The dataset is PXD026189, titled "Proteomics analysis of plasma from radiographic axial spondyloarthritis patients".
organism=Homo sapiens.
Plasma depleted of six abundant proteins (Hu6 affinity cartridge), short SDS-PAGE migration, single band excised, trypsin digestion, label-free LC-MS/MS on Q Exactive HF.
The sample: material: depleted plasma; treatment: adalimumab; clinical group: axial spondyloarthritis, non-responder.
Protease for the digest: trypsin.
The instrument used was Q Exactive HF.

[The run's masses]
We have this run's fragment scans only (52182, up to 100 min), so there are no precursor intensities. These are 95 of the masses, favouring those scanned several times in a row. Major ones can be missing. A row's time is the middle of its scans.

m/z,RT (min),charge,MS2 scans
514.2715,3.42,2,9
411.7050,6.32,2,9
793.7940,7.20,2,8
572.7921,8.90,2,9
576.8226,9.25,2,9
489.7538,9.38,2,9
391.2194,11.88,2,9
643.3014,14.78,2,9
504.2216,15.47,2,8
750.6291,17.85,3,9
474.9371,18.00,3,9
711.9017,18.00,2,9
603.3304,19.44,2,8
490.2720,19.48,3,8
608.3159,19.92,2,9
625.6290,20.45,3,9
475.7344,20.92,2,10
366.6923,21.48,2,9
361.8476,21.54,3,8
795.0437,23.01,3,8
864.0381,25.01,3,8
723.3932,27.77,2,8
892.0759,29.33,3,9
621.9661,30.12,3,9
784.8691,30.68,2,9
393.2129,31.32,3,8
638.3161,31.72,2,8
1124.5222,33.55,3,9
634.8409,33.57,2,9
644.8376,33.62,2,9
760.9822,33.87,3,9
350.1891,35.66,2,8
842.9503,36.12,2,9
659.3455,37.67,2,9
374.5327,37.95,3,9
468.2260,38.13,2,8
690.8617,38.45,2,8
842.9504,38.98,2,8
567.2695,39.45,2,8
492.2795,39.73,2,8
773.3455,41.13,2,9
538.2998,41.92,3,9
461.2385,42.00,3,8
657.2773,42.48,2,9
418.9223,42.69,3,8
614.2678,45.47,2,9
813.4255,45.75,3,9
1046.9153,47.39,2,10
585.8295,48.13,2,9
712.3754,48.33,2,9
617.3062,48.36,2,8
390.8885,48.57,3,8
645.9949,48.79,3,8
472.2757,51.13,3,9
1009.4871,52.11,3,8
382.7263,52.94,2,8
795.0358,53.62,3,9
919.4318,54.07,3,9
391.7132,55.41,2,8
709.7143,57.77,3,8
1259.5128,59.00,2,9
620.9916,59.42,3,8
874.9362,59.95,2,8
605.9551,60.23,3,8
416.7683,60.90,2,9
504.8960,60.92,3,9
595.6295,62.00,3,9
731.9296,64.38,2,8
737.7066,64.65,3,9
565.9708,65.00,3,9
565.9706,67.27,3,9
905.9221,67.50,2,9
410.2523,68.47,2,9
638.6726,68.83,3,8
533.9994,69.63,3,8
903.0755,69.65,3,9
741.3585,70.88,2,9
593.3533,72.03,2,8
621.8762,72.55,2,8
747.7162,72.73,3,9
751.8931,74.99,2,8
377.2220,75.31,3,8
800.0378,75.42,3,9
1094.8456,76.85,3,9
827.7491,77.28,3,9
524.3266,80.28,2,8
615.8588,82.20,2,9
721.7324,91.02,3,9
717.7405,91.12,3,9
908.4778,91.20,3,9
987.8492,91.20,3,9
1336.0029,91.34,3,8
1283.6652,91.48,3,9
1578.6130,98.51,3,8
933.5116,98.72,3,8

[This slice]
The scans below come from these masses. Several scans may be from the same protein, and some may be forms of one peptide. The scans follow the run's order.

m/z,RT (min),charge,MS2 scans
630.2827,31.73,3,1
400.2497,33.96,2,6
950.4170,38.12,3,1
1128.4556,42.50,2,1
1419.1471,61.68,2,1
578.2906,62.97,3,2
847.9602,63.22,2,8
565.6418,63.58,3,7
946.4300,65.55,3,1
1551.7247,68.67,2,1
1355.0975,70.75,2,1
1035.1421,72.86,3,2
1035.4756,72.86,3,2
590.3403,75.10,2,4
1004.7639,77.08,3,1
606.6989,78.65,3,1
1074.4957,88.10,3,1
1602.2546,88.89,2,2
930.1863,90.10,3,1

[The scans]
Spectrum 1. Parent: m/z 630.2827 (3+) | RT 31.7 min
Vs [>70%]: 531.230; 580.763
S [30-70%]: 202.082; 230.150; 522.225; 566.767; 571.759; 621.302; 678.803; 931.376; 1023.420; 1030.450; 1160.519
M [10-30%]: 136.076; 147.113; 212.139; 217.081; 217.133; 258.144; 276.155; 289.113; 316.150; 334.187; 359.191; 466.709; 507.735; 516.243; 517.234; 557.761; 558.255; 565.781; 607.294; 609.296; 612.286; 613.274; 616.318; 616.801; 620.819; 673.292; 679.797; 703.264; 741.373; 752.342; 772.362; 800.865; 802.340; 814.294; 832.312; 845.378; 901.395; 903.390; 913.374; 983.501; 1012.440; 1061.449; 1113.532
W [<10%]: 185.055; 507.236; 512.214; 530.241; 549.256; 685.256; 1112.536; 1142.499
Match: SNSPFPVHPGTAEC(cam)C(cam)TK [good, 90%]
Peak annotations:
  147.113 y1
  185.055 b2-NH3
  202.082 b2
  230.150 y2-H2O
  289.113 b3
  512.214 y9++
  678.803 y12++
  752.342 y13++
  800.865 y14++
  901.395 y16++
  1023.420 y9

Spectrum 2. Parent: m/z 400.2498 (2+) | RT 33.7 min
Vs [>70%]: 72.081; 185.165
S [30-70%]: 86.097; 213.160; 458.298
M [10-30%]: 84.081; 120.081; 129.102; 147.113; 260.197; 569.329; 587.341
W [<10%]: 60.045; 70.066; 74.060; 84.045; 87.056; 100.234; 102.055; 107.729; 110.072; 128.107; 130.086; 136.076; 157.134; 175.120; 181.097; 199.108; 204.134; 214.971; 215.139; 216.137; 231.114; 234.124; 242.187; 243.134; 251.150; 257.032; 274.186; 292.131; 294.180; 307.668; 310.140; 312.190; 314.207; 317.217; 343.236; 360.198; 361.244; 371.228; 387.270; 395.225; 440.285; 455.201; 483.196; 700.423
Match: VLEPTLK [firm, 99%]
Peak annotations:
  70.066 P immonium
  72.081 V immonium
  74.060 T immonium
  84.045 E-H2O immonium
  84.081 K-NH3 immonium
  86.097 L/I immonium
  102.055 E immonium
  129.102 y1-H2O
  130.086 y1-NH3
  147.113 y1
  181.097 PT-H2O internal
  185.165 a2
  199.108 PT internal
  213.160 b2
  215.139 TL internal
  242.187 y2-H2O
  243.134 LE internal
  260.197 y2
  294.180 PTL-H2O internal
  312.190 PTL internal
  314.207 a3
  343.236 y3-H2O
  361.244 y3
  440.285 y4-H2O
  458.298 y4
  569.329 y5-H2O
  587.341 y5
  700.423 y6

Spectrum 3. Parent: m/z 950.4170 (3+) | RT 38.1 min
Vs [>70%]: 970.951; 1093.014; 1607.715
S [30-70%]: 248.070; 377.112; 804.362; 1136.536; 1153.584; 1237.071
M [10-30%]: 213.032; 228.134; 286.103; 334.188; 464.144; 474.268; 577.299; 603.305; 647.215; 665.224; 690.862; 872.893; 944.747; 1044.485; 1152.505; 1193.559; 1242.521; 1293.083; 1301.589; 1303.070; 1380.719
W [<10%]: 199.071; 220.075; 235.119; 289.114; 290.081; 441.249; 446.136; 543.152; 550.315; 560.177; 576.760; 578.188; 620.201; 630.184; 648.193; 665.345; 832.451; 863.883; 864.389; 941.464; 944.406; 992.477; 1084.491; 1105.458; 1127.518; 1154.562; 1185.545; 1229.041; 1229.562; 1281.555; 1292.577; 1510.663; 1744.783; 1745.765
Match: SC(cam)ESNSPFPVHPGTAEC(cam)C(cam)TKEGLER [firm, 99%]
Peak annotations:
  220.075 a2
  235.119 HP internal
  248.070 b2
  289.114 SNS internal
  290.081 C(cam)E internal
  334.188 PVH internal
  377.112 b3
  441.249 PFPV internal
  446.136 b4-H2O
  464.144 b4
  474.268 y4
  560.177 b5-H2O
  576.760 y9++
  578.188 b5
  603.305 y5
  647.215 b6-H2O
  648.193 b6-NH3
  665.224 b6
  804.362 y14++
  832.451 y7
  863.883 y15-H2O++
  864.389 y15-NH3++
  872.893 y15++
  944.406 prec-H2O+++
  944.747 prec-NH3+++
  970.951 y17++
  992.477 y8
  1044.485 y18++
  1084.491 y19-NH3++
  1093.014 y19++
  1105.458 b10
  1127.518 y20-H2O++
  1136.536 y20++
  1152.505 y9
  1193.559 y21++
  1237.071 y22++
  1242.521 b11
  1281.555 y10
  1292.577 y23-H2O++
  1293.083 y23-NH3++
  1301.589 y23++
  1510.663 y13
  1607.715 y14
  1744.783 y15

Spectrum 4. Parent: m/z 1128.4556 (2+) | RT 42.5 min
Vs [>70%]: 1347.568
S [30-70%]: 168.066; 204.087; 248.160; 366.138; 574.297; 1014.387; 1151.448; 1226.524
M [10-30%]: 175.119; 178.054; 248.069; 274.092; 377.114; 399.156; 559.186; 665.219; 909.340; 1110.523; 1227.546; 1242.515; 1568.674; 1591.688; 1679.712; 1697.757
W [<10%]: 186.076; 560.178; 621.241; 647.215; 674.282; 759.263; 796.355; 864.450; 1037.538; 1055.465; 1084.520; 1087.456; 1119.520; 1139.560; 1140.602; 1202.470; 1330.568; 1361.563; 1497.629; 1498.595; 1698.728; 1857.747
Against scan 3, this peptide measures about 593.33 Da lighter. The peaks in common include that scan's b2, b3, b6 and b11. Moved by the same mass, divided by the ion's charge: that scan's y9 to 559.186 (y4 here), y14 to 1014.387 (y9 here), y15 to 1151.448 (y10 here), y17++ to 674.282 (y12++ here), y19++ to 796.355 (y14++ here).
Match: SC(cam)ESNSPFPVHPGTAEC(cam)C(triox)TK [good, 90%]
Peak annotations:
  248.069 b2
  248.160 y2
  377.114 b3
  399.156 y3
  559.186 y4
  560.178 b5-H2O
  647.215 b6-H2O
  665.219 b6
  674.282 y12++
  759.263 y6
  796.355 y14++
  909.340 b8
  1014.387 y9
  1087.456 b10-H2O
  1151.448 y10
  1242.515 b11
  1347.568 y12
  1497.629 b14
  1568.674 b15
  1591.688 y14
  1679.712 b16-H2O
  1857.747 b17

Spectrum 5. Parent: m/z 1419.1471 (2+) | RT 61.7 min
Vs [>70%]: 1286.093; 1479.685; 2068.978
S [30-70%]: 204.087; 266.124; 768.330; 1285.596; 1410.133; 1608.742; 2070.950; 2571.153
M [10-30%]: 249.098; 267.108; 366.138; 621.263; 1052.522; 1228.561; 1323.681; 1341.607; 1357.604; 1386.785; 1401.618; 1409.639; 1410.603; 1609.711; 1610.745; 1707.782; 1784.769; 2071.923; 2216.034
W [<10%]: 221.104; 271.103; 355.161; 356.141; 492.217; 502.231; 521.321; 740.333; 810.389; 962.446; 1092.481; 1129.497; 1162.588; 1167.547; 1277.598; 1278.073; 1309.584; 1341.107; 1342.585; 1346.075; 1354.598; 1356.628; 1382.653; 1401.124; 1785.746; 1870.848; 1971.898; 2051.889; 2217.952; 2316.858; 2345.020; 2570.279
Match: HQPQ(deam)EFPTYVEPTNDEIC(cam)EAFRK selected as M+1 [good, 90%]
Peak annotations:
  249.098 b2-NH3
  266.124 b2
  355.161 QPQ(deam) internal
  492.217 b4
  521.321 y4
  621.263 b5
  740.333 a6
  768.330 b6
  810.389 y6
  1052.522 y8
  1129.497 b9
  1167.547 y9
  1228.561 b10
  1277.598 y21-NH3++
  1286.093 y21++
  1341.107 y22-H2O++
  1341.607 y22-NH3++
  1357.604 b11
  1382.653 y11
  1409.639 prec-H2O++
  1410.133 prec-NH3++
  1479.685 y12
  1608.742 y13
  1707.782 y14
  1784.769 b15
  1870.848 y15
  1971.898 y16
  2068.978 y17
  2216.034 y18
  2571.153 y21

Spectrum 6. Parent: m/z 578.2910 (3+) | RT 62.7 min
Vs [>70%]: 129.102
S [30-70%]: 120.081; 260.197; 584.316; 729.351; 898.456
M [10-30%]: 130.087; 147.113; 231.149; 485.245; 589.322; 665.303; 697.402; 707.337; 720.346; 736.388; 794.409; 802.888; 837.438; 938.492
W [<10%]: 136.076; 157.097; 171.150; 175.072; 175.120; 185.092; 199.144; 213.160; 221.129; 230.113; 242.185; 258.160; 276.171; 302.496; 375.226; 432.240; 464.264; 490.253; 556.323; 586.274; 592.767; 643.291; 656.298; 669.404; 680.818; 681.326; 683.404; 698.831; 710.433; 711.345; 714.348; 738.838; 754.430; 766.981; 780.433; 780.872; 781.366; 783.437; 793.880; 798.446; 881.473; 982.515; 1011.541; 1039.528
Match: KFPSGTFEQVSQLVK + a calcium ion in place of two protons (+37.947 Da) (site open) [speculative, 35%]
Peak annotations:
  120.081 F immonium
  129.102 y1-H2O
  130.087 y1-NH3
  147.113 y1
  258.160 b2-H2O
  276.171 b2
  680.818 y12++
  681.326 y12++ isotope
  720.346 y13-H2O++
  729.351 y13++
  793.880 b14++
  802.888 y14++

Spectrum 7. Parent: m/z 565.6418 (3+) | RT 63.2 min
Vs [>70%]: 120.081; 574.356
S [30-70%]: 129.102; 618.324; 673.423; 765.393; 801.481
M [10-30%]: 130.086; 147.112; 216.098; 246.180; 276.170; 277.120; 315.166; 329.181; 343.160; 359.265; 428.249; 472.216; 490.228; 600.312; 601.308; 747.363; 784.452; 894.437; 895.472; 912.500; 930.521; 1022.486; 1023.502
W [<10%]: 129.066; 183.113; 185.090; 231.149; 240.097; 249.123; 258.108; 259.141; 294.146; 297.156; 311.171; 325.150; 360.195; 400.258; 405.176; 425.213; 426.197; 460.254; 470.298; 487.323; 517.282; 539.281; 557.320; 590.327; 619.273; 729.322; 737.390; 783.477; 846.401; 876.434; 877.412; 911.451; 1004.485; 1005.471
Match: KFPSGTFEQVSQLVK [firm, 99%]
Peak annotations:
  120.081 F immonium
  129.102 y1-H2O
  130.086 y1-NH3
  147.112 y1
  185.090 PS internal
  216.098 SQ internal
  240.097 EQ-H2O internal
  246.180 y2
  249.123 TF internal
  258.108 EQ internal
  259.141 b5++
  276.170 b2
  277.120 FE internal
  297.156 QVS-H2O internal
  311.171 SQL-H2O internal
  315.166 QVS internal
  329.181 SQL internal
  343.160 PSGT internal
  359.265 y3
  405.176 FEQ internal
  428.249 VSQL internal
  460.254 b4
  470.298 y4-NH3
  487.323 y4
  490.228 PSGTF internal
  574.356 y5
  590.327 a6
  600.312 b6-H2O
  618.324 b6
  619.273 PSGTFE internal
  673.423 y6
  765.393 b7
  783.477 y7-H2O
  784.452 y7-NH3
  801.481 y7
  877.412 b8-NH3
  894.437 b8
  930.521 y8
  1004.485 b9-H2O
  1005.471 b9-NH3
  1022.486 b9

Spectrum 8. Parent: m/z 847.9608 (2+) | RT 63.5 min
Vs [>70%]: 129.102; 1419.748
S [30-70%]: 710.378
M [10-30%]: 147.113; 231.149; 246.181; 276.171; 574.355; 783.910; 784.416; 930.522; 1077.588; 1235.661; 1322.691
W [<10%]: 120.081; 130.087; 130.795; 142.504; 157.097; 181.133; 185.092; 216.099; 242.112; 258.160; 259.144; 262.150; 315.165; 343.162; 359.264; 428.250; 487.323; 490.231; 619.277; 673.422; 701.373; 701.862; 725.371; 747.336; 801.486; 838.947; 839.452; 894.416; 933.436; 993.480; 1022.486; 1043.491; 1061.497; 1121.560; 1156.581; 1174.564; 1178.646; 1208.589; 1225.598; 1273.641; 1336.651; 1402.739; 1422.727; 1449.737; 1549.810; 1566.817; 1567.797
Same neutral mass as scan 7, at another charge and at about the same time. Recurring here: scan 7's y1, y2, y3, y4, y5, y6, y7 and y8.
Match: KFPSGTFEQVSQLVK [firm, 99%]
Peak annotations:
  120.081 F immonium
  129.102 y1-H2O
  130.087 y1-NH3
  147.113 y1
  157.097 PS-CO internal
  185.092 PS internal
  216.099 SQ internal
  242.112 PSG internal
  246.181 y2
  258.160 b2-H2O
  259.144 b2-NH3
  276.171 b2
  315.165 QVS internal
  343.162 PSGT internal
  359.264 y3
  428.250 VSQL internal
  487.323 y4
  490.231 PSGTF internal
  574.355 y5
  673.422 y6
  701.373 y13-H2O++
  701.862 y13-NH3++
  710.378 y13++
  725.371 b13++
  783.910 y14++
  784.416 y14++ isotope
  801.486 y7
  838.947 prec-H2O++
  839.452 prec-NH3++
  930.522 y8
  1022.486 b9
  1077.588 y9
  1121.560 b10
  1178.646 y10
  1208.589 b11
  1235.661 y11
  1322.691 y12
  1336.651 b12
  1419.748 y13
  1449.737 b13
  1566.817 y14

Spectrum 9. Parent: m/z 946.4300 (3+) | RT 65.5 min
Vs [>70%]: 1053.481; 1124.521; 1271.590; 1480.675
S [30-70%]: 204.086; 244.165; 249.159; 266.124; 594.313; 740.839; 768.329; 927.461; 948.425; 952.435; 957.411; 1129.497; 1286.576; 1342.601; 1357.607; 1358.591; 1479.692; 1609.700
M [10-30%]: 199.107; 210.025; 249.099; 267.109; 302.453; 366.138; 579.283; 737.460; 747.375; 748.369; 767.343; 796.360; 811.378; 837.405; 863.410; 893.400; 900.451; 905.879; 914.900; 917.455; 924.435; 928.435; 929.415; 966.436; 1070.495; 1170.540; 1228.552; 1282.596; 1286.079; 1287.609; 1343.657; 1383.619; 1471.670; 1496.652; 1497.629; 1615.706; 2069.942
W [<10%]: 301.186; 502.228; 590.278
Match: HQPQ(deam)EFPTYVEPTN(deam)DEIC(cam)EAFRK [fair, 65%]; else HQPQ(deam)EFPTYVEPTNDEIC(cam)EAFR(cit)K [speculative, 15%]
Too few site-determining ions to place the modification firmly.
Peak annotations (best match):
  249.099 b2-NH3
  266.124 b2
  590.278 PTYVE internal
  740.839 y12++
  768.329 b6
  796.360 y13-H2O++
  948.425 b8-H2O
  966.436 b8
  1129.497 b9
  1228.552 b10
  1286.576 y21++
  1357.607 b11
  1383.619 y11
  1480.675 y12
  1609.700 y13
  2069.942 y17

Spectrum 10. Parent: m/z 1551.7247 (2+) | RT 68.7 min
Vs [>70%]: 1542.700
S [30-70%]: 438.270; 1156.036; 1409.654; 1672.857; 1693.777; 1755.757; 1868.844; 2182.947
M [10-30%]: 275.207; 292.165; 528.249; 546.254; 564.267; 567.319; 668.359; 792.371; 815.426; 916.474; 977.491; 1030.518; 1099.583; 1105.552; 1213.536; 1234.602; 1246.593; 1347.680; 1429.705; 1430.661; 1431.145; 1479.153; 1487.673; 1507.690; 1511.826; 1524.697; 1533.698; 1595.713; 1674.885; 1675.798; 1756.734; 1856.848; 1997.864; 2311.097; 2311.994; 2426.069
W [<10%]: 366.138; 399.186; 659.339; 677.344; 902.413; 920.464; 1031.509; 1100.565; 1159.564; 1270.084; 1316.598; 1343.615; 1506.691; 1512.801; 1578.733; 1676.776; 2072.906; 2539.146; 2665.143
Match: ELSSFIDKGQELC(cam)ADYSENTFTEYKK [good, 90%]
Peak annotations:
  275.207 y2
  292.165 YK internal
  399.186 b4-H2O
  438.270 y3
  546.254 b5-H2O
  564.267 b5
  567.319 y4
  659.339 b6-H2O
  668.359 y5
  677.344 b6
  792.371 b7
  815.426 y6
  916.474 y7
  920.464 b8
  977.491 b9
  1030.518 y8
  1105.552 b10
  1156.036 y19++
  1159.564 y9
  1213.536 y20++
  1234.602 b11
  1246.593 y10
  1270.084 y21++
  1343.615 y22++
  1347.680 b12
  1409.654 y11
  1430.661 y24++
  1506.691 y12-H2O
  1507.690 b13
  1524.697 y12
  1542.700 prec-H2O++
  1578.733 b14
  1595.713 y13
  1676.776 b15-NH3
  1693.777 b15
  1755.757 y14
  1856.848 b16
  1868.844 y15
  1997.864 y16
  2072.906 b18
  2182.947 y18
  2311.097 y19
  2426.069 y20
  2539.146 y21
  2665.143 b23

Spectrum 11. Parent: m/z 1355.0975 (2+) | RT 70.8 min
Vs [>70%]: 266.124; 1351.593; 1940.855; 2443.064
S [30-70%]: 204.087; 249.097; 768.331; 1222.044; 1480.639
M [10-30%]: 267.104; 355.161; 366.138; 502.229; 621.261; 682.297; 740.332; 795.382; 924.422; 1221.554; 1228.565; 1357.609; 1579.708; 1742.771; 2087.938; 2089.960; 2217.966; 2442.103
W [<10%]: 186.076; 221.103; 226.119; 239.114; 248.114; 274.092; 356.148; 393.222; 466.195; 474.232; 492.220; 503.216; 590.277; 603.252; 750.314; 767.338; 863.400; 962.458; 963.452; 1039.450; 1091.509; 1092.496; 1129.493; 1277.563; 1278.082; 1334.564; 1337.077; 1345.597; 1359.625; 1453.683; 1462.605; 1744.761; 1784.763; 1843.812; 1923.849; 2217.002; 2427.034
Match: HQPQ(deam)EFPTYVEPTNDEIC(cam)EAFR selected as M+1 [good, 90%]
Peak annotations:
  226.119 QP internal
  248.114 b2-H2O
  249.097 b2-NH3
  266.124 b2
  355.161 QPQ(deam) internal
  356.148 PQ(deam)E internal
  393.222 y3
  492.220 b4
  503.216 PQ(deam)EF internal
  590.277 PTYVE internal
  603.252 b5-H2O
  621.261 b5
  682.297 y5
  740.332 a6
  750.314 b6-H2O
  768.331 b6
  795.382 y6
  924.422 y7
  1039.450 y8
  1129.493 b9
  1222.044 y20++
  1228.565 b10
  1277.563 y21-NH3++
  1334.564 y11-NH3
  1345.597 prec-H2O++
  1351.593 y11
  1357.609 b11
  1480.639 y12
  1579.708 y13
  1742.771 y14
  1784.763 b15
  1843.812 y15
  1923.849 y16-NH3
  1940.855 y16
  2087.938 y17
  2217.002 y18
  2443.064 y20

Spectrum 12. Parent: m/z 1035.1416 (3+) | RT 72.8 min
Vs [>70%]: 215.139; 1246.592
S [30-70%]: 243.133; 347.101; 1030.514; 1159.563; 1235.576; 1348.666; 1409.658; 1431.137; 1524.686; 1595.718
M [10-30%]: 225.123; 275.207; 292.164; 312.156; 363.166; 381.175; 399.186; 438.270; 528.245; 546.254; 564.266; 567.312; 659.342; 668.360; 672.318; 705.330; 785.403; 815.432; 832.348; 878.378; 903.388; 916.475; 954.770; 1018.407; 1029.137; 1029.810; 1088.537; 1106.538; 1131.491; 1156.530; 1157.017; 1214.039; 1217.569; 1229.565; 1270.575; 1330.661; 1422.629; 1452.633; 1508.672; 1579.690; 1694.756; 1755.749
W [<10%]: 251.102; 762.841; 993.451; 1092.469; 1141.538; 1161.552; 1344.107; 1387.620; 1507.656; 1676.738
Compared with scan 10, the neutral mass is about 0.97 Da heavier. The peaks in common include that scan's y7, y8, y9, y10, y11, y12, y13 and y14. Shifted by that mass: that scan's b10 to 1106.538, b11 to 1235.576, b12 to 1348.666, b13 to 1508.672, b15 to 1694.756.
Match: ELSSFIDKGQ(deam)ELC(cam)ADYSENTFTEYKK [good, 95%]
Peak annotations:
  215.139 a2
  225.123 b2-H2O
  243.133 b2
  251.102 YS internal
  275.207 y2
  292.164 YK internal
  312.156 b3-H2O
  347.101 C(cam)AD internal
  363.166 NTF internal
  399.186 b4-H2O
  438.270 y3
  546.254 b5-H2O
  564.266 b5
  567.312 y4
  659.342 b6-H2O
  668.360 y5
  705.330 y11++
  762.841 y12++
  815.432 y6
  878.378 y14++
  916.475 y7
  1029.137 prec-H2O+++
  1030.514 y8
  1092.469 y18++
  1106.538 b10
  1141.538 y9-H2O
  1156.530 y19++
  1159.563 y9
  1214.039 y20++
  1217.569 b11-H2O
  1229.565 y10-NH3
  1235.576 b11
  1246.592 y10
  1270.575 y21++
  1330.661 b12-H2O
  1344.107 y22++
  1348.666 b12
  1387.620 y23++
  1409.658 y11
  1422.629 y24-NH3++
  1431.137 y24++
  1507.656 y12-NH3
  1508.672 b13
  1524.686 y12
  1595.718 y13
  1676.738 b15-H2O
  1694.756 b15
  1755.749 y14

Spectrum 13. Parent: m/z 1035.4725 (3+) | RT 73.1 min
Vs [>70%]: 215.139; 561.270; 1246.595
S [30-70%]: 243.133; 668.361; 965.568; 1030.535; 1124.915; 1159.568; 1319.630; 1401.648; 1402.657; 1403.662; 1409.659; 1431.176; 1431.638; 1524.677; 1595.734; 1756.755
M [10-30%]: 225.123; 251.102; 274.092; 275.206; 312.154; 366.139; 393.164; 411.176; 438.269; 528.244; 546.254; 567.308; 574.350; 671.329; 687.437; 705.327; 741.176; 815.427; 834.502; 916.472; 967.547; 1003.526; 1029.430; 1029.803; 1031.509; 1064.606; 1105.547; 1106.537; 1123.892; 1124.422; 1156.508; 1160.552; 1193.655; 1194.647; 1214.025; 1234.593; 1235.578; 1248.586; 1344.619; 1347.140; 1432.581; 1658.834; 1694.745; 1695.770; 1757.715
Match: ELSSFIDKGQ(deam)ELC(cam)ADYSENTFTEYKK selected as M+1 [good, 90%]
Peak annotations:
  215.139 a2
  225.123 b2-H2O
  243.133 b2
  251.102 YS internal
  275.206 y2
  312.154 b3-H2O
  438.269 y3
  546.254 b5-H2O
  567.308 y4
  668.361 y5
  705.327 y11++
  815.427 y6
  916.472 y7
  1030.535 y8
  1106.537 b10
  1156.508 y19++
  1159.568 y9
  1214.025 y20++
  1235.578 b11
  1246.595 y10
  1409.659 y11
  1524.677 y12
  1595.734 y13
  1694.745 b15

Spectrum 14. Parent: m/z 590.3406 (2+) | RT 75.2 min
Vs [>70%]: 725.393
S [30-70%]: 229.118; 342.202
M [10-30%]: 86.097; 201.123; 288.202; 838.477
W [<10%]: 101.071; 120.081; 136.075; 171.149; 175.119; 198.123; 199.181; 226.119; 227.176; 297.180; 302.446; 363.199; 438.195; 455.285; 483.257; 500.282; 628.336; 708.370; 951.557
Match: DLLLPQPDLR [firm, 99%]
Peak annotations:
  86.097 L/I immonium
  101.071 Q immonium
  175.119 y1
  198.123 PQ-CO internal
  199.181 LL-CO internal
  201.123 a2
  226.119 PQ internal
  227.176 LL internal
  229.118 b2
  288.202 y2
  342.202 b3
  363.199 y6++
  438.195 PQPD internal
  455.285 b4
  483.257 y4-NH3
  500.282 y4
  628.336 y5
  708.370 y6-NH3
  725.393 y6
  838.477 y7
  951.557 y8

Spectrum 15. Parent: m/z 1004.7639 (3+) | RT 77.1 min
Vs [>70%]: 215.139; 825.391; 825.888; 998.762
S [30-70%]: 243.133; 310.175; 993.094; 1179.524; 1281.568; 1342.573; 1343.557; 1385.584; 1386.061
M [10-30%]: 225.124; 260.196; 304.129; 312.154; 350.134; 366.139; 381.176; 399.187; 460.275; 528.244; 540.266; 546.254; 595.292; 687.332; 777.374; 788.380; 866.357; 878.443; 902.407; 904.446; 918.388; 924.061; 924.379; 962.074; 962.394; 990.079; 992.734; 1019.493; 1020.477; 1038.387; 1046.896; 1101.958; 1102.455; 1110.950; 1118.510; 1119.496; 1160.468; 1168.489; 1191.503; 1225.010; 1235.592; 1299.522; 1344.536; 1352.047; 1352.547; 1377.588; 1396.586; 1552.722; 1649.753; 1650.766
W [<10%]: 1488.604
Against scan 10, this peptide measures about 90.16 Da lighter. Shifted by that mass, divided by the ion's charge: that scan's y19++ to 1110.950 (y18++ here), y21++ to 1225.010 (y20++ here), y24++ to 1385.584 (y23++ here).
Match: ELSSFIDKGQELC(cam)ADYSENTFTEYK with a calcium ion in place of two protons (+37.947 Da); the site is not settled [good, 90%]
Peak annotations:
  215.139 a2
  225.124 b2-H2O
  243.133 b2
  310.175 y2
  312.154 b3-H2O
  350.134 ADY internal
  399.187 b4-H2O
  540.266 y4
  546.254 b5-H2O
  687.332 y5
  788.380 y6
  866.357 b15++
  998.762 prec-H2O+++
  1038.387 y17-NH3++
  1046.896 y17++
  1101.958 y18-H2O++
  1102.455 y18-NH3++
  1110.950 y18++
  1118.510 y9
  1168.489 y19++
  1225.010 y20++
  1281.568 y10
  1343.557 b23-NH3++
  1352.047 b23++
  1352.547 b23++ isotope
  1385.584 y23++
  1396.586 y11

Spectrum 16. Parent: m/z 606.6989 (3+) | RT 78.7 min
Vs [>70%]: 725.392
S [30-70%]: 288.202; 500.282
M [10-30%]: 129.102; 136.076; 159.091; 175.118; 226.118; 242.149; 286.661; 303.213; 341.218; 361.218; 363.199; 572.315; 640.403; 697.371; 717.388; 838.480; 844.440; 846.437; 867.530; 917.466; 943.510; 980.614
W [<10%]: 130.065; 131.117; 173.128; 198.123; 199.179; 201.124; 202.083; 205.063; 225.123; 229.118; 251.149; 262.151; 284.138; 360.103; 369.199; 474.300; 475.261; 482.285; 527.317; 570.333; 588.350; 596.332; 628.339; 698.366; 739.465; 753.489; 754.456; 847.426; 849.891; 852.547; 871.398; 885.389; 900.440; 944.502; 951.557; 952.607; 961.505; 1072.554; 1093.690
Relative to scan 14, the neutral mass is about 638.41 Da heavier. The peaks in common include that scan's y1, y2, y4, y5, y6, y6++, y7 and y8. Moved by the same mass: scan 14's b2 to 867.530 (b8 here), b3 to 980.614 (b9 here), b4 to 1093.690 (b10 here).
Match: LQVLGKDLLLPQPDLR [firm, 99%]
Peak annotations:
  175.118 y1
  198.123 PQ-CO internal
  201.124 DL-CO internal
  225.123 b2-NH3
  226.118 PQ internal
  229.118 DL internal
  242.149 b2
  288.202 y2
  341.218 b3
  363.199 y6++
  500.282 y4
  628.339 y5
  725.392 y6
  838.480 y7
  867.530 b8
  951.557 y8
  980.614 b9
  1093.690 b10

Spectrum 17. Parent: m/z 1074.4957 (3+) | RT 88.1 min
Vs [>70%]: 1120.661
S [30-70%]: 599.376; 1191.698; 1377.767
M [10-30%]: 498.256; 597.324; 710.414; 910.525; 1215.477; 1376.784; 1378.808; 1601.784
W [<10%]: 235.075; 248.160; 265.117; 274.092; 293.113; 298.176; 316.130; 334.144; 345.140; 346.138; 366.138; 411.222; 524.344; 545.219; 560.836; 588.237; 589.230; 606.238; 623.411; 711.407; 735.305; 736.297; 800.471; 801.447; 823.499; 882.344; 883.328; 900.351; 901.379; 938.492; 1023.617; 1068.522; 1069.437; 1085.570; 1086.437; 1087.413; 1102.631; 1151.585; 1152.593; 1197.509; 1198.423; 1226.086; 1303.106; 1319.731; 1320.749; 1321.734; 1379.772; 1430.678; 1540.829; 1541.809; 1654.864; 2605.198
Match: EYANQFM(ox)WEYSTNYGQ(deam)APLSLLVSYTK selected as M+1 [tentative, 55%]; else EYANQFM(ox)WEYSTN(deam)YGQ(deam)APLSLLVSYTK [speculative, 20%]
The 1 Da shift has two readings: isotope or deamidation.
Peak annotations (best match):
  248.160 y2
  265.117 a2
  293.113 b2
  298.176 PLS internal
  316.130 WE internal
  346.138 b3-H2O
  411.222 y3
  498.256 y4
  524.344 PLSLL internal
  560.836 y10++
  588.237 b5-H2O
  589.230 b5-NH3
  597.324 y5
  623.411 PLSLLV internal
  710.414 y6
  735.305 b6-H2O
  736.297 b6-NH3
  823.499 y7
  882.344 b7-H2O
  883.328 b7-NH3
  900.351 b7
  910.525 y8
  1023.617 y9
  1086.437 b8
  1120.661 y10
  1191.698 y11
  1215.477 b9
  1226.086 y21-NH3++
  1320.749 y12
  1377.767 y13
  1540.829 y14
  1654.864 y15

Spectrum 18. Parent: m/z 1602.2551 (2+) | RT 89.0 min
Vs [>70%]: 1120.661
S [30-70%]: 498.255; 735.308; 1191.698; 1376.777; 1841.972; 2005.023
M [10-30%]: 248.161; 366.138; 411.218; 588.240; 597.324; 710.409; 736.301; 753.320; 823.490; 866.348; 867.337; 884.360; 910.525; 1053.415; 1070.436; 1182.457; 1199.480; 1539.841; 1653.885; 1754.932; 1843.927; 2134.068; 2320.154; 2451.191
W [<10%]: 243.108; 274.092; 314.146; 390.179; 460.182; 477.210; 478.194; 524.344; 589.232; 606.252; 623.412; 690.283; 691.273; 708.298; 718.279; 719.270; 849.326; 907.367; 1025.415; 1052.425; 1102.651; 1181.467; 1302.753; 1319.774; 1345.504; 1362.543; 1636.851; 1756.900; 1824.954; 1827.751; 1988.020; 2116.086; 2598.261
Match: EYANQFMWEYSTNYGQAPLSLLVSYTK [firm, 99%]
Peak annotations:
  243.108 NQ internal
  248.161 y2
  314.146 ANQ internal
  390.179 NQF internal
  460.182 b4-H2O
  477.210 YANQ internal
  478.194 b4
  498.255 y4
  524.344 PLSLL internal
  588.240 b5-H2O
  597.324 y5
  606.252 b5
  623.412 PLSLLV internal
  710.409 y6
  735.308 b6-H2O
  736.301 b6-NH3
  753.320 b6
  823.490 y7
  866.348 b7-H2O
  867.337 b7-NH3
  884.360 b7
  910.525 y8
  1052.425 b8-H2O
  1053.415 b8-NH3
  1070.436 b8
  1102.651 y10-H2O
  1120.661 y10
  1181.467 b9-H2O
  1182.457 b9-NH3
  1191.698 y11
  1199.480 b9
  1362.543 b10
  1376.777 y13
  1539.841 y14
  1636.851 y15-NH3
  1653.885 y15
  1754.932 y16
  1824.954 y17-NH3
  1841.972 y17
  2005.023 y18
  2134.068 y19
  2320.154 y20
  2451.191 y21
  2598.261 y22

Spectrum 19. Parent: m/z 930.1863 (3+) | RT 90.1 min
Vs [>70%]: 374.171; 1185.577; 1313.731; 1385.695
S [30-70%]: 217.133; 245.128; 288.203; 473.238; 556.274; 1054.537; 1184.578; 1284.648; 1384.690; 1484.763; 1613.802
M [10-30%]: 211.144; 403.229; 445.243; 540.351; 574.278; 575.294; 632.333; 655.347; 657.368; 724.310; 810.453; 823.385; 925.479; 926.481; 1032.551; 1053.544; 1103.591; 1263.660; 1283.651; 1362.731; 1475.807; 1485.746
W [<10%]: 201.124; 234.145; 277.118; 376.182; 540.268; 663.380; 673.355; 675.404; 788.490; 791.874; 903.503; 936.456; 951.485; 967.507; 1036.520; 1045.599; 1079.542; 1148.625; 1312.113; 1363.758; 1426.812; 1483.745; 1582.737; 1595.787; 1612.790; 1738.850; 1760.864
Match: LAQKVPTAD(-h2o)LEDVLPLAEDITNILSK [speculative, 15%]; else LAQKVPTADLE(-h2o)DVLPLAEDITNILSK [speculative, 10%]; else LAQKVPT(-h2o)ADLEDVLPLAEDITNILSK [speculative, 5%]; else LAQKVPTADLED(-h2o)VLPLAEDITNILSK [speculative, 5%]
Too few site-determining ions to place the modification firmly.
Peak annotations (best match):
  234.145 y2
  445.243 b9-NH3++
  540.351 b5
  632.333 b12++
  657.368 y12++
  673.355 b13-NH3++
  675.404 y6
  788.490 y7
  903.503 y8
  1032.551 y9
  1103.591 y10
  1148.625 b11
  1263.660 b12
  1313.731 y12
  1362.731 b13
  1426.812 y13
  1475.807 b14

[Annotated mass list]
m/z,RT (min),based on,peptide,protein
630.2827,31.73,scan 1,SNSPFPVHPGTAEC(cam)C(cam)TK,GC
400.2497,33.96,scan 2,VLEPTLK,GC
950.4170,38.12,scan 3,SC(cam)ESNSPFPVHPGTAEC(cam)C(cam)TKEGLER,GC
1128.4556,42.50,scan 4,SC(cam)ESNSPFPVHPGTAEC(cam)C(triox)TK,GC
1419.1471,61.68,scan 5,HQPQ(deam)EFPTYVEPTNDEIC(cam)EAFRK selected as M+1,GC
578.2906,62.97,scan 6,"KFPSGTFEQVSQLVK and a calcium ion in place of two protons (+37.947 Da), position not fixed by the fragments (only a guess)","GC, if the peptide is right"
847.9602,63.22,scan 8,KFPSGTFEQVSQLVK,GC
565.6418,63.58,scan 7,KFPSGTFEQVSQLVK,GC
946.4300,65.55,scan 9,HQPQ(deam)EFPTYVEPTN(deam)DEIC(cam)EAFRK (uncertain),"GC, if the peptide is right"
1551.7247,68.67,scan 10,ELSSFIDKGQELC(cam)ADYSENTFTEYKK,GC
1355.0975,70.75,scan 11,HQPQ(deam)EFPTYVEPTNDEIC(cam)EAFR selected as M+1,GC
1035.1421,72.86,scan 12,ELSSFIDKGQ(deam)ELC(cam)ADYSENTFTEYKK,GC
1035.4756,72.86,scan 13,ELSSFIDKGQ(deam)ELC(cam)ADYSENTFTEYKK selected as M+1,GC
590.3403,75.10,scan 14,DLLLPQPDLR,LRG1
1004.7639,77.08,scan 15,"ELSSFIDKGQELC(cam)ADYSENTFTEYK, carrying a calcium ion in place of two protons (+37.947 Da) at an undetermined site",GC
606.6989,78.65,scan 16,LQVLGKDLLLPQPDLR,LRG1
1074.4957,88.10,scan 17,EYANQFM(ox)WEYSTNYGQ(deam)APLSLLVSYTK selected as M+1 (uncertain),"GC, if the peptide is right"
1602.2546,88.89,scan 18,EYANQFMWEYSTNYGQAPLSLLVSYTK,GC
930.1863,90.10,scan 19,LAQKVPTAD(-h2o)LEDVLPLAEDITNILSK (only a guess),"GC, if the peptide is right"

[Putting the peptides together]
- Scans 1, 2, 3, 4, 5, 7, 8, 10, 11, 12, 13, 15 and 18: 10 peptides of Vitamin D-binding protein (GC, P02774). These scans cover residues 51-65, 95-119, 128-150, 154-180, 364-370 and 395-420 of its 474 residues. Scans 6, 9, 17 and 19 may belong here too.
- Scans 14 and 16: 2 peptides of Leucine-rich alpha-2-glycoprotein (LRG1, P02750). These scans cover residues 224-239 of its 347 residues.